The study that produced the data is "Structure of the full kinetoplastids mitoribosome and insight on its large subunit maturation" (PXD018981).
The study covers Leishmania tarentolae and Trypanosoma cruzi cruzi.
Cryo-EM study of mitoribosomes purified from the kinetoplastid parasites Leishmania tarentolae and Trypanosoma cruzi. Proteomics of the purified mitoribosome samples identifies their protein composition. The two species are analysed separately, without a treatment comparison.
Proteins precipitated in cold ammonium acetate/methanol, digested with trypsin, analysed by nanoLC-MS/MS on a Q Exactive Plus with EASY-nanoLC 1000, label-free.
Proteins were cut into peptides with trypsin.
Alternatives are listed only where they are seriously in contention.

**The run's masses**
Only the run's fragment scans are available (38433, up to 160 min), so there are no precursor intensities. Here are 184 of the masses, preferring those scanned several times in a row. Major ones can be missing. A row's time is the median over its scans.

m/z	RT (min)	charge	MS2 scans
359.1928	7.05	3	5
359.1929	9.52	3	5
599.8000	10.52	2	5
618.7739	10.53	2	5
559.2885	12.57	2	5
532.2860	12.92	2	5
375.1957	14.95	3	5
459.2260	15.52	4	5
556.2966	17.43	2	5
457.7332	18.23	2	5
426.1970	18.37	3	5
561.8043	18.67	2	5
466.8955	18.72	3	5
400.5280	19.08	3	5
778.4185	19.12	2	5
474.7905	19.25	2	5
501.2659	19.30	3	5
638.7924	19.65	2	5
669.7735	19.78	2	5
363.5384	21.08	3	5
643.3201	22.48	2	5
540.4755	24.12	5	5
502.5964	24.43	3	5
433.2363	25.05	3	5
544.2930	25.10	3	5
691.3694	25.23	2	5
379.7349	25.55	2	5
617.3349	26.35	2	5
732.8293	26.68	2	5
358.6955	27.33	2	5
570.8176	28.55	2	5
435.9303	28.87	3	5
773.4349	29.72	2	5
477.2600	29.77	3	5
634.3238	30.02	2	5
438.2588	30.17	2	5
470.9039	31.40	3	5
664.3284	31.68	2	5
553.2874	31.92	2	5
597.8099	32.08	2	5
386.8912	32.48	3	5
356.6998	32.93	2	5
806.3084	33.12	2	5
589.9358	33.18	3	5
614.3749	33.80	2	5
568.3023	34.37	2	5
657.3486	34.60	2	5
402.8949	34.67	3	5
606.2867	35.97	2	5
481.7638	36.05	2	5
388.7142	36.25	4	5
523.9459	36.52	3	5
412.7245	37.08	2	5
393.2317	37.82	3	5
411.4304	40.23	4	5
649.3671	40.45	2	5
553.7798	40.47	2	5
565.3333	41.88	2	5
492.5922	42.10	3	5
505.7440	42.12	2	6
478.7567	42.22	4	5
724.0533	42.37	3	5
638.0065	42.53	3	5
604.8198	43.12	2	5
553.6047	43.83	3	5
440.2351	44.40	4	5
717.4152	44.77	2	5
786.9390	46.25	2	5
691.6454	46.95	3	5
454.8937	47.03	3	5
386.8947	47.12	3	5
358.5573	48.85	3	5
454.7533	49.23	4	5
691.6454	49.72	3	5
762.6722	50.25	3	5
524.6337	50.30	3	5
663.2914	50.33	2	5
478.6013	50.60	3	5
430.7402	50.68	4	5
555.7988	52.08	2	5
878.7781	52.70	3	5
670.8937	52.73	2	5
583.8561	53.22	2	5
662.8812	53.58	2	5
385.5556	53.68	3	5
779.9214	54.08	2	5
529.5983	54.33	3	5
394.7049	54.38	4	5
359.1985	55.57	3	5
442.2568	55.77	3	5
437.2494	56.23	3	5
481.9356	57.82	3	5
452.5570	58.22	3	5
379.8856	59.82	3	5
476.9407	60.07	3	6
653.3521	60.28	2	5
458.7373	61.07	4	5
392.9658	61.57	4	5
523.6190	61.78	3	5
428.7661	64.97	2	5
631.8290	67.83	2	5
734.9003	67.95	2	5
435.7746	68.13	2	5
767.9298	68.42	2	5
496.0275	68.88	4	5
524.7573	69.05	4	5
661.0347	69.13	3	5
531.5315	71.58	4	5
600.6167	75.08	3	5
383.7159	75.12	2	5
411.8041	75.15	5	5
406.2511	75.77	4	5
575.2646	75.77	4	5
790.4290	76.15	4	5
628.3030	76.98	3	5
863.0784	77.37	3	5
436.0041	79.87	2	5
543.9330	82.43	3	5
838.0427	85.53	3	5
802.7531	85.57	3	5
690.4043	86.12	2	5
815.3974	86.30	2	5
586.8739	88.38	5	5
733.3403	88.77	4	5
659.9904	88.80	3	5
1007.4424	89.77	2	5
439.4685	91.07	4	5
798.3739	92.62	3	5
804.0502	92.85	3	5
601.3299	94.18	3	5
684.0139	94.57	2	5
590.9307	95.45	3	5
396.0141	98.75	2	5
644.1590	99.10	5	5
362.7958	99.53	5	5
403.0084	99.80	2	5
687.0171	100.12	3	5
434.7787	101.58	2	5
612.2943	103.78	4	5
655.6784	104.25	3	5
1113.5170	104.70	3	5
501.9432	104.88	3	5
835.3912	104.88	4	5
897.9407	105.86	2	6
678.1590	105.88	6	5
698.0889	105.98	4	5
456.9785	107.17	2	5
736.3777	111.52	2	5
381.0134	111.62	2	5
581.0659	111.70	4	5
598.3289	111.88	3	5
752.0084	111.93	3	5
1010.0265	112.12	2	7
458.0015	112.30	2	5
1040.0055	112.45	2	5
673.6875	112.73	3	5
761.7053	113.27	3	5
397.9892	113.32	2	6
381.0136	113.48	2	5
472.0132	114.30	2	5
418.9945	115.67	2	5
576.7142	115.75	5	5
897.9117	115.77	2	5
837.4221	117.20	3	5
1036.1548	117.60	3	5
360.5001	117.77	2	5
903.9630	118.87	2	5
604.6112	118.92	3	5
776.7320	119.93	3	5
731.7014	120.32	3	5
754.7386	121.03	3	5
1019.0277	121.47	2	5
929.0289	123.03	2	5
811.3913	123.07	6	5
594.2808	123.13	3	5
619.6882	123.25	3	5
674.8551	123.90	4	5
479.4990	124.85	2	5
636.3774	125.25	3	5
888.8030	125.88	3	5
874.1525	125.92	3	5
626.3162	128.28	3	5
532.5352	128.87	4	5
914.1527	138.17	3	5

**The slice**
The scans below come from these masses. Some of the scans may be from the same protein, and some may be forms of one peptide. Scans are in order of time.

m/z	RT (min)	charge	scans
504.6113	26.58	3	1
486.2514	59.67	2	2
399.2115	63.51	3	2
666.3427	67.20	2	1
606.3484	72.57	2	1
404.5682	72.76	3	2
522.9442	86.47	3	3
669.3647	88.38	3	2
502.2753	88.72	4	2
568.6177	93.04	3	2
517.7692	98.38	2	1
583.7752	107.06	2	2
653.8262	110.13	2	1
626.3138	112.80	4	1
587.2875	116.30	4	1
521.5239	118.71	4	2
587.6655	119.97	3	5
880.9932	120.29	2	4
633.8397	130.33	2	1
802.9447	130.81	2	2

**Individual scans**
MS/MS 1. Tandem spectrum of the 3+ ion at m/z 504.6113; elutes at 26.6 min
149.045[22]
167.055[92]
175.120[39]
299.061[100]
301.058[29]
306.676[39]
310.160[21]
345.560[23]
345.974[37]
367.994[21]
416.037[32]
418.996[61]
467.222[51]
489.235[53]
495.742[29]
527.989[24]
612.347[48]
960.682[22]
Best match: none found

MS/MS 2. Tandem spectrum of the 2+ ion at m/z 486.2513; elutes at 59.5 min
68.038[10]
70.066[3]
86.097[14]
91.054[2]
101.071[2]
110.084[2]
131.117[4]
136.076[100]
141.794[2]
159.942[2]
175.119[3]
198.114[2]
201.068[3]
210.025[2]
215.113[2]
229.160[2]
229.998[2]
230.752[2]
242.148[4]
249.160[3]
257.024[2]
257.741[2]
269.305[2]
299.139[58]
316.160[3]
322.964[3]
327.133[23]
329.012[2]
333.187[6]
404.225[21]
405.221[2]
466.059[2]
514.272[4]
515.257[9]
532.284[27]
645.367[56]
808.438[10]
Best match: YYLQATGR
Assignment confidence: 99%
From: Manganese/iron superoxide dismutase C-terminal domain-containing protein (ECC02_000047, A0A7J6YJI5, Trypanosoma cruzi)
Annotated peaks: 86.097 imm L/I | 101.071 imm Q | 136.076 imm Y | 175.119 y1 | 215.113 y2-NH3 | 242.148 internal LQ | 299.139 a2 | 316.160 y3-NH3 | 327.133 b2 | 333.187 y3 | 404.225 y4 | 514.272 y5-H2O | 515.257 y5-NH3 | 532.284 y5 | 645.367 y6 | 808.438 y7

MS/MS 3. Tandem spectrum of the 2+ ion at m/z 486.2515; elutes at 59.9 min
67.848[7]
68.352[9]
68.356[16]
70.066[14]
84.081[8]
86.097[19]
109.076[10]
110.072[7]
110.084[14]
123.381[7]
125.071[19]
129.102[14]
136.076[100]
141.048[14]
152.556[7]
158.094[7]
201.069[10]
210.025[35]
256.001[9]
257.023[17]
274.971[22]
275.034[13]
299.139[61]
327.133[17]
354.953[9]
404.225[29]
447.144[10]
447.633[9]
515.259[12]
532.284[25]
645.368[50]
The same precursor as scan 2 and at about the same time. Recurring here: scan 2's b2, y4, y5 and y6.
Best match: YYLQATGR
Assignment confidence: 90%
From: Manganese/iron superoxide dismutase C-terminal domain-containing protein (ECC02_000047, A0A7J6YJI5, Trypanosoma cruzi)
Annotated peaks: 86.097 imm L/I | 136.076 imm Y | 158.094 y1-NH3 | 299.139 a2 | 327.133 b2 | 404.225 y4 | 515.259 y5-NH3 | 532.284 y5 | 645.368 y6

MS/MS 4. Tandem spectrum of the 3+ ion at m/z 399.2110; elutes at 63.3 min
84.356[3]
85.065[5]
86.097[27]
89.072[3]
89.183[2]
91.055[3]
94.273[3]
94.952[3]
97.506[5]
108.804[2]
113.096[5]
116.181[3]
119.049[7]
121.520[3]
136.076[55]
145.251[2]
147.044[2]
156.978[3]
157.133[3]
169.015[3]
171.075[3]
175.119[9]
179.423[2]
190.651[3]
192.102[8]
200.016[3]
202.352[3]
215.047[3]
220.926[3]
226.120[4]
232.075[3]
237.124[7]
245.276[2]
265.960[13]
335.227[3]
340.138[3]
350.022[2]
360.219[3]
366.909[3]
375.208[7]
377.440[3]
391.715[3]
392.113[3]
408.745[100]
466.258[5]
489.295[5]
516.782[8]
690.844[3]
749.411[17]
Best match: YTDPQFIRR
Assignment confidence: 95%
From: Putative ribosomal protein L13 (C3747_29g191, A0A2V2VUQ5, Trypanosoma cruzi)
Annotated peaks: 86.097 imm L/I | 136.076 imm Y | 175.119 y1 | 226.120 internal PQ | 237.124 a2 | 360.219 y5^2 | 408.745 y6^2 | 466.258 y7^2 | 516.782 y8^2

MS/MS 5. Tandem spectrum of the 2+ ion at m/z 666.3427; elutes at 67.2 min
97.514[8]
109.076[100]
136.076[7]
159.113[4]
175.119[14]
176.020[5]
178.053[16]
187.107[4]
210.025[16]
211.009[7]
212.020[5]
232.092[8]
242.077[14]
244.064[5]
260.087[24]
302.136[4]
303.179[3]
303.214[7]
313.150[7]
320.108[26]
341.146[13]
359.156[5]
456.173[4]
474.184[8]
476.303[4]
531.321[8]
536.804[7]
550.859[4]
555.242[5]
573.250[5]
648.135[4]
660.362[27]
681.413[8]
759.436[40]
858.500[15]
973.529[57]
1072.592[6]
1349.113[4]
Best match: DGSVDVVEEVKR
Assignment confidence: 99%
From: Manganese/iron superoxide dismutase C-terminal domain-containing protein (ECC02_000047, A0A7J6YJI5, Trypanosoma cruzi)
Annotated peaks: 159.113 internal SV-CO | 175.119 y1 | 187.107 internal SV | 232.092 a3 | 242.077 b3-H2O | 260.087 b3 | 302.136 internal SVD | 303.214 y2 | 341.146 b4-H2O | 359.156 b4 | 456.173 b5-H2O | 474.184 b5 | 531.321 y4 | 536.804 y9^2 | 555.242 b6-H2O | 573.250 b6 | 660.362 y5 | 759.436 y6 | 858.500 y7 | 973.529 y8 | 1072.592 y9

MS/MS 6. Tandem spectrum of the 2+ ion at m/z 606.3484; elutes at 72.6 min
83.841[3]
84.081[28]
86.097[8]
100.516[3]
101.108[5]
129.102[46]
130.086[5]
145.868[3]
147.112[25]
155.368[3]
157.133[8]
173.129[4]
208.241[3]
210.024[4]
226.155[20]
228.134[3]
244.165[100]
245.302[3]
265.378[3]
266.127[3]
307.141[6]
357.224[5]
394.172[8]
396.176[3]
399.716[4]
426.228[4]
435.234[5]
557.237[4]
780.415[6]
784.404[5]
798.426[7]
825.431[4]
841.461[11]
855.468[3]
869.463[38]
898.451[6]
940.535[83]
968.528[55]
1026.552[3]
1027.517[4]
Best match: SLRPWGTAVPK
Assignment confidence: 99%
From: Manganese/iron superoxide dismutase C-terminal domain-containing protein (ECC02_000047, A0A7J6YJI5, Trypanosoma cruzi)
Annotated peaks: 84.081 imm K-NH3 | 86.097 imm L/I | 101.108 imm K | 129.102 y1-H2O | 130.086 y1-NH3 | 147.112 y1 | 173.129 a2 | 226.155 y2-H2O | 244.165 y2 | 357.224 b3 | 399.716 b7^2 | 426.228 b8-H2O^2 | 435.234 b8^2 | 780.415 b7-H2O | 798.426 b7 | 841.461 a8 | 855.468 y8 | 869.463 b8 | 940.535 a9 | 968.528 b9

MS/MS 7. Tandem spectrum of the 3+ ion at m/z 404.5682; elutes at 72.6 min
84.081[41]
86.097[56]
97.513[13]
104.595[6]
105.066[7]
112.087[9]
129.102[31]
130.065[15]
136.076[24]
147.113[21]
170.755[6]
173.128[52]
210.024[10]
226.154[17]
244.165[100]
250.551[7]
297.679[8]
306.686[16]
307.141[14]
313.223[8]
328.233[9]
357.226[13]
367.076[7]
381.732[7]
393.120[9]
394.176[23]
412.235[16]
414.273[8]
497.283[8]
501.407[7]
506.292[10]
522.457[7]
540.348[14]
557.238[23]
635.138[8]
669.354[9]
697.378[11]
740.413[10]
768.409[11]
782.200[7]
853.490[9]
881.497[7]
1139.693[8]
Same neutral mass as scan 6, at another charge and at about the same time. The peaks in common include scan 6's b3, y1 and y2.
Best match: SLRPWGTAVPK
Assignment confidence: 99%
From: Manganese/iron superoxide dismutase C-terminal domain-containing protein (ECC02_000047, A0A7J6YJI5, Trypanosoma cruzi)
Annotated peaks: 84.081 imm K-NH3 | 86.097 imm L/I | 112.087 imm R-NH3 | 129.102 y1-H2O | 147.113 y1 | 173.128 a2 | 226.154 y2-H2O | 244.165 y2 | 357.226 b3 | 414.273 y4 | 497.283 y9-H2O^2 | 506.292 y9^2 | 697.378 b6 | 740.413 y7-H2O
Likely co-fragmented peptide: ALKNLLYSC[Carbamidomethyl]K/3 at m/z 403.89, with 307.141 y2 | 313.223 b3 | 394.176 y3 | 540.348 b5 | 557.238 y4

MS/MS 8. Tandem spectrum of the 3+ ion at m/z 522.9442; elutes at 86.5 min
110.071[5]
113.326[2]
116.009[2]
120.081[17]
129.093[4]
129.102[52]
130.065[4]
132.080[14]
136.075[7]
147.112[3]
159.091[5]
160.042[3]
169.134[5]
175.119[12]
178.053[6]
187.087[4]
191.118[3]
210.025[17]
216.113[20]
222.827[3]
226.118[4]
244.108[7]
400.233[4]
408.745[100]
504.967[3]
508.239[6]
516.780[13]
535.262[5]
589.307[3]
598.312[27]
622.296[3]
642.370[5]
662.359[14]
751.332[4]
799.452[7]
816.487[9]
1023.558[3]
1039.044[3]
Compared with scan 4, the neutral mass is about 371.20 Da heavier. The peaks in common include that scan's y1, y6^2 and y8^2.
Best match: GWKYTDPQFIRR
Assignment confidence: 90%
From: Putative ribosomal protein L13 (C3747_29g191, A0A2V2VUQ5, Trypanosoma cruzi)
Annotated peaks: 120.081 imm F | 136.075 imm Y | 159.091 imm W | 175.119 y1 | 216.113 a2 | 226.118 internal PQ | 244.108 b2 | 400.233 y6-NH3^2 | 408.745 y6^2 | 508.239 internal KYTD | 516.780 y8^2 | 535.262 b4 | 589.307 y9-H2O^2 | 598.312 y9^2 | 642.370 internal PQFIR | 662.359 y10^2 | 751.332 b6 | 799.452 y6-NH3 | 816.487 y6

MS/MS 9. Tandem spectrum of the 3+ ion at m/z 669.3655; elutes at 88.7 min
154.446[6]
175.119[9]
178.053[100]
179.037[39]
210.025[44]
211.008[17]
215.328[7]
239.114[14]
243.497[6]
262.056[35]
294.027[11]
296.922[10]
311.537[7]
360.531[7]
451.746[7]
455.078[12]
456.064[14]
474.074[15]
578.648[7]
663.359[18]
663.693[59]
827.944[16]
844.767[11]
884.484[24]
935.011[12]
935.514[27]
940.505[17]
Best match: HTLGTSLEGHSLETVIRR
Assignment confidence: 60%
From: Manganese/iron superoxide dismutase C-terminal domain-containing protein (ECC02_000047, A0A7J6YJI5, Trypanosoma cruzi), if the peptide is right
Annotated peaks: 175.119 y1 | 239.114 b2 | 663.359 prec-H2O^3 | 663.693 prec-NH3^3 | 827.944 y15^2 | 884.484 y16^2 | 935.011 y17^2 | 935.514 y17^2 M+1

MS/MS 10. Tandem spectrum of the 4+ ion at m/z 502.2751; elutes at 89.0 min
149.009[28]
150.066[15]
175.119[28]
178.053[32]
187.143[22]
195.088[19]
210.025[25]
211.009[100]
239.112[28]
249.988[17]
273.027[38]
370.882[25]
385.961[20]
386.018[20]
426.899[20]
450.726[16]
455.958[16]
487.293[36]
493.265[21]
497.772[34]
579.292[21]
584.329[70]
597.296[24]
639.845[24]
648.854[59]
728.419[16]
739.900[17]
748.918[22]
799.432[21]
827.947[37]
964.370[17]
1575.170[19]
Best match: HTLGTSLEGHSLETVIRR
Assignment confidence: 99%
From: Manganese/iron superoxide dismutase C-terminal domain-containing protein (ECC02_000047, A0A7J6YJI5, Trypanosoma cruzi)
Annotated peaks: 175.119 y1 | 195.088 internal GH | 239.112 b2 | 370.882 y9^3 | 487.293 y8^2 | 497.772 prec-H2O^4 | 579.292 b6-H2O | 584.329 y10^2 | 597.296 b6 | 639.845 y11-H2O^2 | 648.854 y11^2 | 739.900 y13-H2O^2 | 748.918 y13^2 | 799.432 y14^2 | 827.947 y15^2

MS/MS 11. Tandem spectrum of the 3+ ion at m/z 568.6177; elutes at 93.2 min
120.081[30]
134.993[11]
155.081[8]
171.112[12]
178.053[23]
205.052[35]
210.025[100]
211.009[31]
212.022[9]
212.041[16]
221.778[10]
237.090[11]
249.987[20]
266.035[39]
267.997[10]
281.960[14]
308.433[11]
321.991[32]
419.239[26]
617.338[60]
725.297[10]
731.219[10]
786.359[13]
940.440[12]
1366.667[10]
Best match: VADKQDEPGFPTPFR
Assignment confidence: 90%
From: Uncharacterized protein (C3747_85g935c, A0A2V2WKB0, Trypanosoma cruzi)
Annotated peaks: 120.081 imm F | 171.112 b2 | 419.239 y3 | 617.338 y5 | 786.359 b7 | 940.440 b9

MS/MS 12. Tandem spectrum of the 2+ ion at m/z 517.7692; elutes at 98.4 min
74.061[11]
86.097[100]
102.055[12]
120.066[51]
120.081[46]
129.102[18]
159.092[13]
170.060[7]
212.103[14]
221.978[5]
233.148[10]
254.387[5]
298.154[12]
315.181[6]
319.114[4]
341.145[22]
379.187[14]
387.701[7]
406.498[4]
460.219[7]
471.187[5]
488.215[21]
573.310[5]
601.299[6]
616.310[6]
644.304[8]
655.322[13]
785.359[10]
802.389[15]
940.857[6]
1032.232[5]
Best match: WKPNEFIT
Assignment confidence: 99%
From: Putative ribosomal protein L13 (C3747_29g191, A0A2V2VUQ5, Trypanosoma cruzi)
Annotated peaks: 74.061 imm T | 86.097 imm L/I | 102.055 y1-H2O | 120.066 y1 | 120.081 imm F | 159.092 imm W | 212.103 internal PN | 233.148 y2 | 298.154 b2-NH3 | 315.181 b2 | 341.145 internal PNE | 488.215 internal PNEF | 601.299 internal PNEFI | 655.322 b5 | 785.359 b6-NH3 | 802.389 b6

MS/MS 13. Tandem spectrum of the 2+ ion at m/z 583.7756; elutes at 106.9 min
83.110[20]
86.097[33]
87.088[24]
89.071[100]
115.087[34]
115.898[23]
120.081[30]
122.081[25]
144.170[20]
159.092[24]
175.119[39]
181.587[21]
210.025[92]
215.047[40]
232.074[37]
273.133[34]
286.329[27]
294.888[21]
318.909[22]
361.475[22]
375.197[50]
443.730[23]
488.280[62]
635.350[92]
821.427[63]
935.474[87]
Best match: AC[Carbamidomethyl]NWFLAER
Assignment confidence: 99%
From: Manganese/iron superoxide dismutase C-terminal domain-containing protein (ECC02_000047, A0A7J6YJI5, Trypanosoma cruzi)
Annotated peaks: 86.097 imm L/I | 120.081 imm F | 159.092 imm W | 175.119 y1 | 232.074 b2 | 375.197 y3 | 488.280 y4 | 635.350 y5 | 821.427 y6 | 935.474 y7

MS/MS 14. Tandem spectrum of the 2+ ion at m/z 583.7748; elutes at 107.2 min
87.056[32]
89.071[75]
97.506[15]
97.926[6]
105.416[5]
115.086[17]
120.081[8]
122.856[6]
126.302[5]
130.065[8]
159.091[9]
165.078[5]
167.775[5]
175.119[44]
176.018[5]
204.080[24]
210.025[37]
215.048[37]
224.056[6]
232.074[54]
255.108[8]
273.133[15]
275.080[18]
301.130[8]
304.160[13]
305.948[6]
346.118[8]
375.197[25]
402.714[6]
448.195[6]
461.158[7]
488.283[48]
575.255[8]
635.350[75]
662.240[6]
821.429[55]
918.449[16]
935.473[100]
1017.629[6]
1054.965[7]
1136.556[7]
The same precursor as scan 13 and at about the same time. The peaks in common include that scan's b2, y1, y3, y4, y5, y6 and y7.
Best match: AC[Carbamidomethyl]NWFLAER
Assignment confidence: 99%
From: Manganese/iron superoxide dismutase C-terminal domain-containing protein (ECC02_000047, A0A7J6YJI5, Trypanosoma cruzi)
Annotated peaks: 87.056 imm N | 120.081 imm F | 159.091 imm W | 175.119 y1 | 204.080 a2 | 232.074 b2 | 273.133 internal NW-CO | 275.080 internal C[Carbamidomethyl]N | 301.130 internal NW | 304.160 y2 | 346.118 b3 | 375.197 y3 | 448.195 internal NWF | 461.158 internal C[Carbamidomethyl]NW | 488.283 y4 | 575.255 prec-NH3^2 | 635.350 y5 | 662.240 b5-NH3 | 821.429 y6 | 918.449 y7-NH3 | 935.473 y7

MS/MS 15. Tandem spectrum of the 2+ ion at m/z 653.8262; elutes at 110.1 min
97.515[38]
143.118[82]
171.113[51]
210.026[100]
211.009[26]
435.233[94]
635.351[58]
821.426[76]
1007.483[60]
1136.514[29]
Best match: GLEGEWTVPYR
Assignment confidence: 99%
From: tRNA/rRNA methyltransferase SpoU type domain-containing protein (C3747_11g139, A0A2V2XFL4, Trypanosoma cruzi)
Annotated peaks: 143.118 a2 | 171.113 b2 | 435.233 y3 | 635.351 y5 | 821.426 y6 | 1007.483 y8

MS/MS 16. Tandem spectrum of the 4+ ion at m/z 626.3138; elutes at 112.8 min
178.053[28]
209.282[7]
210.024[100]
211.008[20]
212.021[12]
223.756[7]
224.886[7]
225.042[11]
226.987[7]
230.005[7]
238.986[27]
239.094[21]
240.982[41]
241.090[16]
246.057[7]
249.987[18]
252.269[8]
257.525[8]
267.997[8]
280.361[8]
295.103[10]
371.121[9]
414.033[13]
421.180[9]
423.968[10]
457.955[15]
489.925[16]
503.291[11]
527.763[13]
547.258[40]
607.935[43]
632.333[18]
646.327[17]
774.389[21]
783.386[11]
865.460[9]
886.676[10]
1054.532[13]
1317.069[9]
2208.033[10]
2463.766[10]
Best match: RQFDVQYNIFHHDAVETLNR
Assignment confidence: 90%
From: Manganese/iron superoxide dismutase C-terminal domain-containing protein (ECC02_000047, A0A7J6YJI5, Trypanosoma cruzi)
Annotated peaks: 503.291 y4 | 527.763 y9^2 | 547.258 b4 | 632.333 y5 | 646.327 b5 | 774.389 b6 | 783.386 y13^2 | 1054.532 y9

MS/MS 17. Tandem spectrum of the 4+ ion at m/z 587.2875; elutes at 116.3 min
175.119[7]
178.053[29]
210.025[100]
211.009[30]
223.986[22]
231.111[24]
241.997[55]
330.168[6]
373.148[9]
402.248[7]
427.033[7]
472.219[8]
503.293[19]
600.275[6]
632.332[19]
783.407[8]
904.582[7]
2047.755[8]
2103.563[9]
Best match: QFDVQYNIFHHDAVETLNR
Assignment confidence: 90%
From: Manganese/iron superoxide dismutase C-terminal domain-containing protein (ECC02_000047, A0A7J6YJI5, Trypanosoma cruzi)
Annotated peaks: 175.119 y1 | 330.168 internal VET | 373.148 b3-H2O | 402.248 y3 | 472.219 b4-H2O | 503.293 y4 | 600.275 b5-H2O | 632.332 y5 | 783.407 y13^2

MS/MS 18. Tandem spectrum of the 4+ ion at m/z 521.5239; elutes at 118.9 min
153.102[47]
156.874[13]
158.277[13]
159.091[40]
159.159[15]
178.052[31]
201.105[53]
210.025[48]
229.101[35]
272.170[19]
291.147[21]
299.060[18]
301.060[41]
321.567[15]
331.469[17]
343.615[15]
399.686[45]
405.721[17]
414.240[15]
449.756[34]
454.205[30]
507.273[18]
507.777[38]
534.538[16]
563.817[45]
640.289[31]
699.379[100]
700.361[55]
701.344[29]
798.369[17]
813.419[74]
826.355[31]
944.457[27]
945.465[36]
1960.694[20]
Best match: EGERWWILDAKGEQLPR
Assignment confidence: 90%
From: Putative ribosomal protein L13 (C3747_29g191, A0A2V2VUQ5, Trypanosoma cruzi)
Annotated peaks: 159.091 imm W | 272.170 y2 | 405.721 y7-NH3^2 | 414.240 y7^2 | 449.756 y8^2 | 454.205 b4-H2O | 507.273 y9^2 | 563.817 y10^2 | 640.289 b5-H2O | 699.379 y6 | 826.355 b6-H2O

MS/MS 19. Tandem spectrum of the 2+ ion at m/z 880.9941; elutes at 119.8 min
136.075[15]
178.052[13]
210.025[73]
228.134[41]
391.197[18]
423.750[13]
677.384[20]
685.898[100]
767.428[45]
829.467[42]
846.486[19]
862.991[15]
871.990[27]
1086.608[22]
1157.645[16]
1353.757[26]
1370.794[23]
Best match: LNYPVASGIPAFISRR
Assignment confidence: 60%
From: Manganese/iron superoxide dismutase C-terminal domain-containing protein (ECC02_000047, A0A7J6YJI5, Trypanosoma cruzi), if the peptide is right
Annotated peaks: 136.075 imm Y | 228.134 b2 | 391.197 b3 | 677.384 y13-NH3^2 | 685.898 y13^2 | 767.428 y14^2 | 829.467 y7-NH3 | 846.486 y7 | 871.990 prec-H2O^2 | 1086.608 y10-NH3 | 1157.645 y11-NH3 | 1353.757 y13-NH3 | 1370.794 y13

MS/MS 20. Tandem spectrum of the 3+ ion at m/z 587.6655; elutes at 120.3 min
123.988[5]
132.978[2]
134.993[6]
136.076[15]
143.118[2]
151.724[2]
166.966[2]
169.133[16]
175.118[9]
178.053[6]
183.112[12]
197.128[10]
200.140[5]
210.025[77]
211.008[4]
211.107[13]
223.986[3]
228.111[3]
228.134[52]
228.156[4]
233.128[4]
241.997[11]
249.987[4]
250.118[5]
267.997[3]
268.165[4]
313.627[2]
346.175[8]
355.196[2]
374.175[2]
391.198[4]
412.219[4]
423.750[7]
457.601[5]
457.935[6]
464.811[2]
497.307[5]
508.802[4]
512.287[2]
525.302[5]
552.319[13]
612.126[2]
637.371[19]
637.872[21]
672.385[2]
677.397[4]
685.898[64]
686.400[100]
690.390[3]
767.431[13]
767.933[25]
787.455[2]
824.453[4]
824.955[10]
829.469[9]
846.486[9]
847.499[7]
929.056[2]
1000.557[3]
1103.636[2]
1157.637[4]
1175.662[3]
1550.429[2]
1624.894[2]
Best match: LNYPVASGIPAFISRR
Assignment confidence: 99%
From: Manganese/iron superoxide dismutase C-terminal domain-containing protein (ECC02_000047, A0A7J6YJI5, Trypanosoma cruzi)
Annotated peaks: 136.076 imm Y | 175.118 y1 | 200.140 a2 | 211.107 b2-NH3 | 228.134 b2 | 268.165 internal PVA | 355.196 internal PVAS | 374.175 b3-NH3 | 391.198 b3 | 412.219 internal PVASG | 423.750 y7^2 | 457.601 y13^3 | 457.935 y13^3 M+1 | 508.802 y9^2 | 525.302 internal PVASGI | 552.319 y10^2 | 637.371 y12^2 | 637.872 y12^2 M+1 | 672.385 internal PAFISR | 685.898 y13^2 | 686.400 y13^2 M+1 | 767.431 y14^2 | 824.453 y15^2 | 829.469 y7-NH3 | 846.486 y7 | 1103.636 y10 | 1157.637 y11-NH3

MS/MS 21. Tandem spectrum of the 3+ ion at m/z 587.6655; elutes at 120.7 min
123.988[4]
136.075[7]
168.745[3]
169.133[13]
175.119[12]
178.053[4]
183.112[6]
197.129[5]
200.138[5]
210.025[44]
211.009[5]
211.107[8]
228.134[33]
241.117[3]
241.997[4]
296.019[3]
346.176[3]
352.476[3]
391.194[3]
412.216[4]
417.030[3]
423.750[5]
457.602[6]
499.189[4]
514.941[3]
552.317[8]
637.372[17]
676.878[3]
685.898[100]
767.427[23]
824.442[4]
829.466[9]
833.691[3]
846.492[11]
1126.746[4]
Same precursor as scan 20 and at about the same time. Shared peaks include that scan's y7, y7^2, y10^2, y12^2, y13^2, y13^3, y14^2 and y15^2.
Best match: LNYPVASGIPAFISRR
Assignment confidence: 90%
From: Manganese/iron superoxide dismutase C-terminal domain-containing protein (ECC02_000047, A0A7J6YJI5, Trypanosoma cruzi)
Annotated peaks: 136.075 imm Y | 169.133 internal PV-CO | 175.119 y1 | 197.129 internal PV | 200.138 a2 | 211.107 b2-NH3 | 228.134 b2 | 391.194 b3 | 412.216 internal PVASG | 423.750 y7^2 | 457.602 y13^3 | 552.317 y10^2 | 637.372 y12^2 | 685.898 y13^2 | 767.427 y14^2 | 824.442 y15^2 | 829.466 y7-NH3 | 846.492 y7

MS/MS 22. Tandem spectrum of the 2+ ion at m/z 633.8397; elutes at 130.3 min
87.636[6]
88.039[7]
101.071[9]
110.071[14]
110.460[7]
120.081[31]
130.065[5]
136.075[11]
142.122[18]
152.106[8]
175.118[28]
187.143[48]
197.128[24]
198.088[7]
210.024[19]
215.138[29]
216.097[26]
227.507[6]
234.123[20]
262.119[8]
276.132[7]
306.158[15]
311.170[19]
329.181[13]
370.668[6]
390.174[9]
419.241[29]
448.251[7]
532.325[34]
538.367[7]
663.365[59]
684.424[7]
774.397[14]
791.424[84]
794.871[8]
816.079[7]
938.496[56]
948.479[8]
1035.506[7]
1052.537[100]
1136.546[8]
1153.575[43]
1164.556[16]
Best match: ITNFQMLLMR
Assignment confidence: 99%
From: Uncharacterized protein (C3747_85g935c, A0A2V2WKB0, Trypanosoma cruzi)
Annotated peaks: 101.071 imm Q | 120.081 imm F | 175.118 y1 | 187.143 a2 | 197.128 b2-H2O | 198.088 internal TN-H2O | 215.138 b2 | 216.097 internal TN | 234.123 internal NF-CO | 262.119 internal NF | 276.132 internal FQ | 306.158 y2 | 311.170 b3-H2O | 329.181 b3 | 390.174 internal NFQ | 419.241 y3 | 532.325 y4 | 663.365 y5 | 774.397 y6-NH3 | 791.424 y6 | 938.496 y7 | 1035.506 y8-NH3 | 1052.537 y8 | 1136.546 y9-NH3 | 1153.575 y9

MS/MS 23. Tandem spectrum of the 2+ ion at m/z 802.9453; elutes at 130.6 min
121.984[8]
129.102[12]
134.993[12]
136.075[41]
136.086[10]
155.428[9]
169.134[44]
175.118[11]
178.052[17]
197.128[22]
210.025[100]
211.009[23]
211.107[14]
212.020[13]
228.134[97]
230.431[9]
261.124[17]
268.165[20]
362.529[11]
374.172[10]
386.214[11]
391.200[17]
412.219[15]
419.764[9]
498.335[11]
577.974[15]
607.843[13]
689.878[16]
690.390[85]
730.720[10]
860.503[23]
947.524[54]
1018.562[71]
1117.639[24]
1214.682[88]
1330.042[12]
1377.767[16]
Compared with scan 20, this peptide measures about 156.10 Da lighter. Recurring here: that scan's b2, b3 and y1. Moved by the same mass, divided by the ion's charge: scan 20's y7 to 690.390 (y6 here), y10 to 947.524 (y9 here), y13^2 to 607.843 (y12^2 here).
Best match: LNYPVASGIPAFISR
Assignment confidence: 99%
From: Manganese/iron superoxide dismutase C-terminal domain-containing protein (ECC02_000047, A0A7J6YJI5, Trypanosoma cruzi)
Annotated peaks: 136.075 imm Y | 169.134 internal PV-CO | 175.118 y1 | 197.128 internal PV | 211.107 b2-NH3 | 228.134 b2 | 261.124 internal YP | 268.165 internal PVA | 374.172 b3-NH3 | 391.200 b3 | 412.219 internal PVASG | 607.843 y12^2 | 690.390 y6 | 860.503 y8 | 947.524 y9 | 1018.562 y10 | 1117.639 y11 | 1214.682 y12 | 1377.767 y13

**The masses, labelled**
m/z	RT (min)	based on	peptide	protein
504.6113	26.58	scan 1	unknown	-
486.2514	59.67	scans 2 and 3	YYLQATGR	Manganese/iron superoxide dismutase C-terminal domain-containing protein (A0A7J6YJI5)
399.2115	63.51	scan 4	YTDPQFIRR	Putative ribosomal protein L13 (A0A2V2VUQ5)
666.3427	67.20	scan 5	DGSVDVVEEVKR	Manganese/iron superoxide dismutase C-terminal domain-containing protein (A0A7J6YJI5)
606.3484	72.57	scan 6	SLRPWGTAVPK	Manganese/iron superoxide dismutase C-terminal domain-containing protein (A0A7J6YJI5)
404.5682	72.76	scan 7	SLRPWGTAVPK	Manganese/iron superoxide dismutase C-terminal domain-containing protein (A0A7J6YJI5)
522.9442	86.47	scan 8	GWKYTDPQFIRR	Putative ribosomal protein L13 (A0A2V2VUQ5)
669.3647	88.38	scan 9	HTLGTSLEGHSLETVIRR (uncertain)	Manganese/iron superoxide dismutase C-terminal domain-containing protein (A0A7J6YJI5), if the peptide is right
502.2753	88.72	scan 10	HTLGTSLEGHSLETVIRR	Manganese/iron superoxide dismutase C-terminal domain-containing protein (A0A7J6YJI5)
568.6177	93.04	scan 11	VADKQDEPGFPTPFR	Uncharacterized protein (A0A2V2WKB0)
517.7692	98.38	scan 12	WKPNEFIT	Putative ribosomal protein L13 (A0A2V2VUQ5)
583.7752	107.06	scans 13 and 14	AC[Carbamidomethyl]NWFLAER	Manganese/iron superoxide dismutase C-terminal domain-containing protein (A0A7J6YJI5)
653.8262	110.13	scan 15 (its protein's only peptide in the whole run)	GLEGEWTVPYR	tRNA/rRNA methyltransferase SpoU type domain-containing protein (A0A2V2XFL4) (rests on one peptide)
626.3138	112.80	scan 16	RQFDVQYNIFHHDAVETLNR	Manganese/iron superoxide dismutase C-terminal domain-containing protein (A0A7J6YJI5)
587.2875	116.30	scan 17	QFDVQYNIFHHDAVETLNR	Manganese/iron superoxide dismutase C-terminal domain-containing protein (A0A7J6YJI5)
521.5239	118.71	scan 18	EGERWWILDAKGEQLPR	Putative ribosomal protein L13 (A0A2V2VUQ5)
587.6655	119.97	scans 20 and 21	LNYPVASGIPAFISRR	Manganese/iron superoxide dismutase C-terminal domain-containing protein (A0A7J6YJI5)
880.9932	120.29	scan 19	LNYPVASGIPAFISRR (uncertain)	Manganese/iron superoxide dismutase C-terminal domain-containing protein (A0A7J6YJI5), if the peptide is right
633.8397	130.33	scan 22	ITNFQMLLMR	Uncharacterized protein (A0A2V2WKB0)
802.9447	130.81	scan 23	LNYPVASGIPAFISR	Manganese/iron superoxide dismutase C-terminal domain-containing protein (A0A7J6YJI5)

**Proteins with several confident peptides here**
- Scans 2, 3, 5, 6, 7, 10, 13, 14, 16, 17, 20, 21 and 23: 9 peptides of Manganese/iron superoxide dismutase C-terminal domain-containing protein (ECC02_000047, A0A7J6YJI5, Trypanosoma cruzi). These scans cover residues 137-189, 215-225, 238-249 and 322-338 of its 344 residues. Scans 9 and 19 may belong here too.
- Scans 4, 8, 12 and 18: 4 peptides of Putative ribosomal protein L13 (C3747_29g191, A0A2V2VUQ5, Trypanosoma cruzi). These scans cover residues 40-56 and 183-202 of its 202 residues.
- Scans 11 and 22: 2 peptides of Uncharacterized protein (C3747_85g935c, A0A2V2WKB0, Trypanosoma cruzi). These scans cover residues 12-21 and 88-102 of its 102 residues.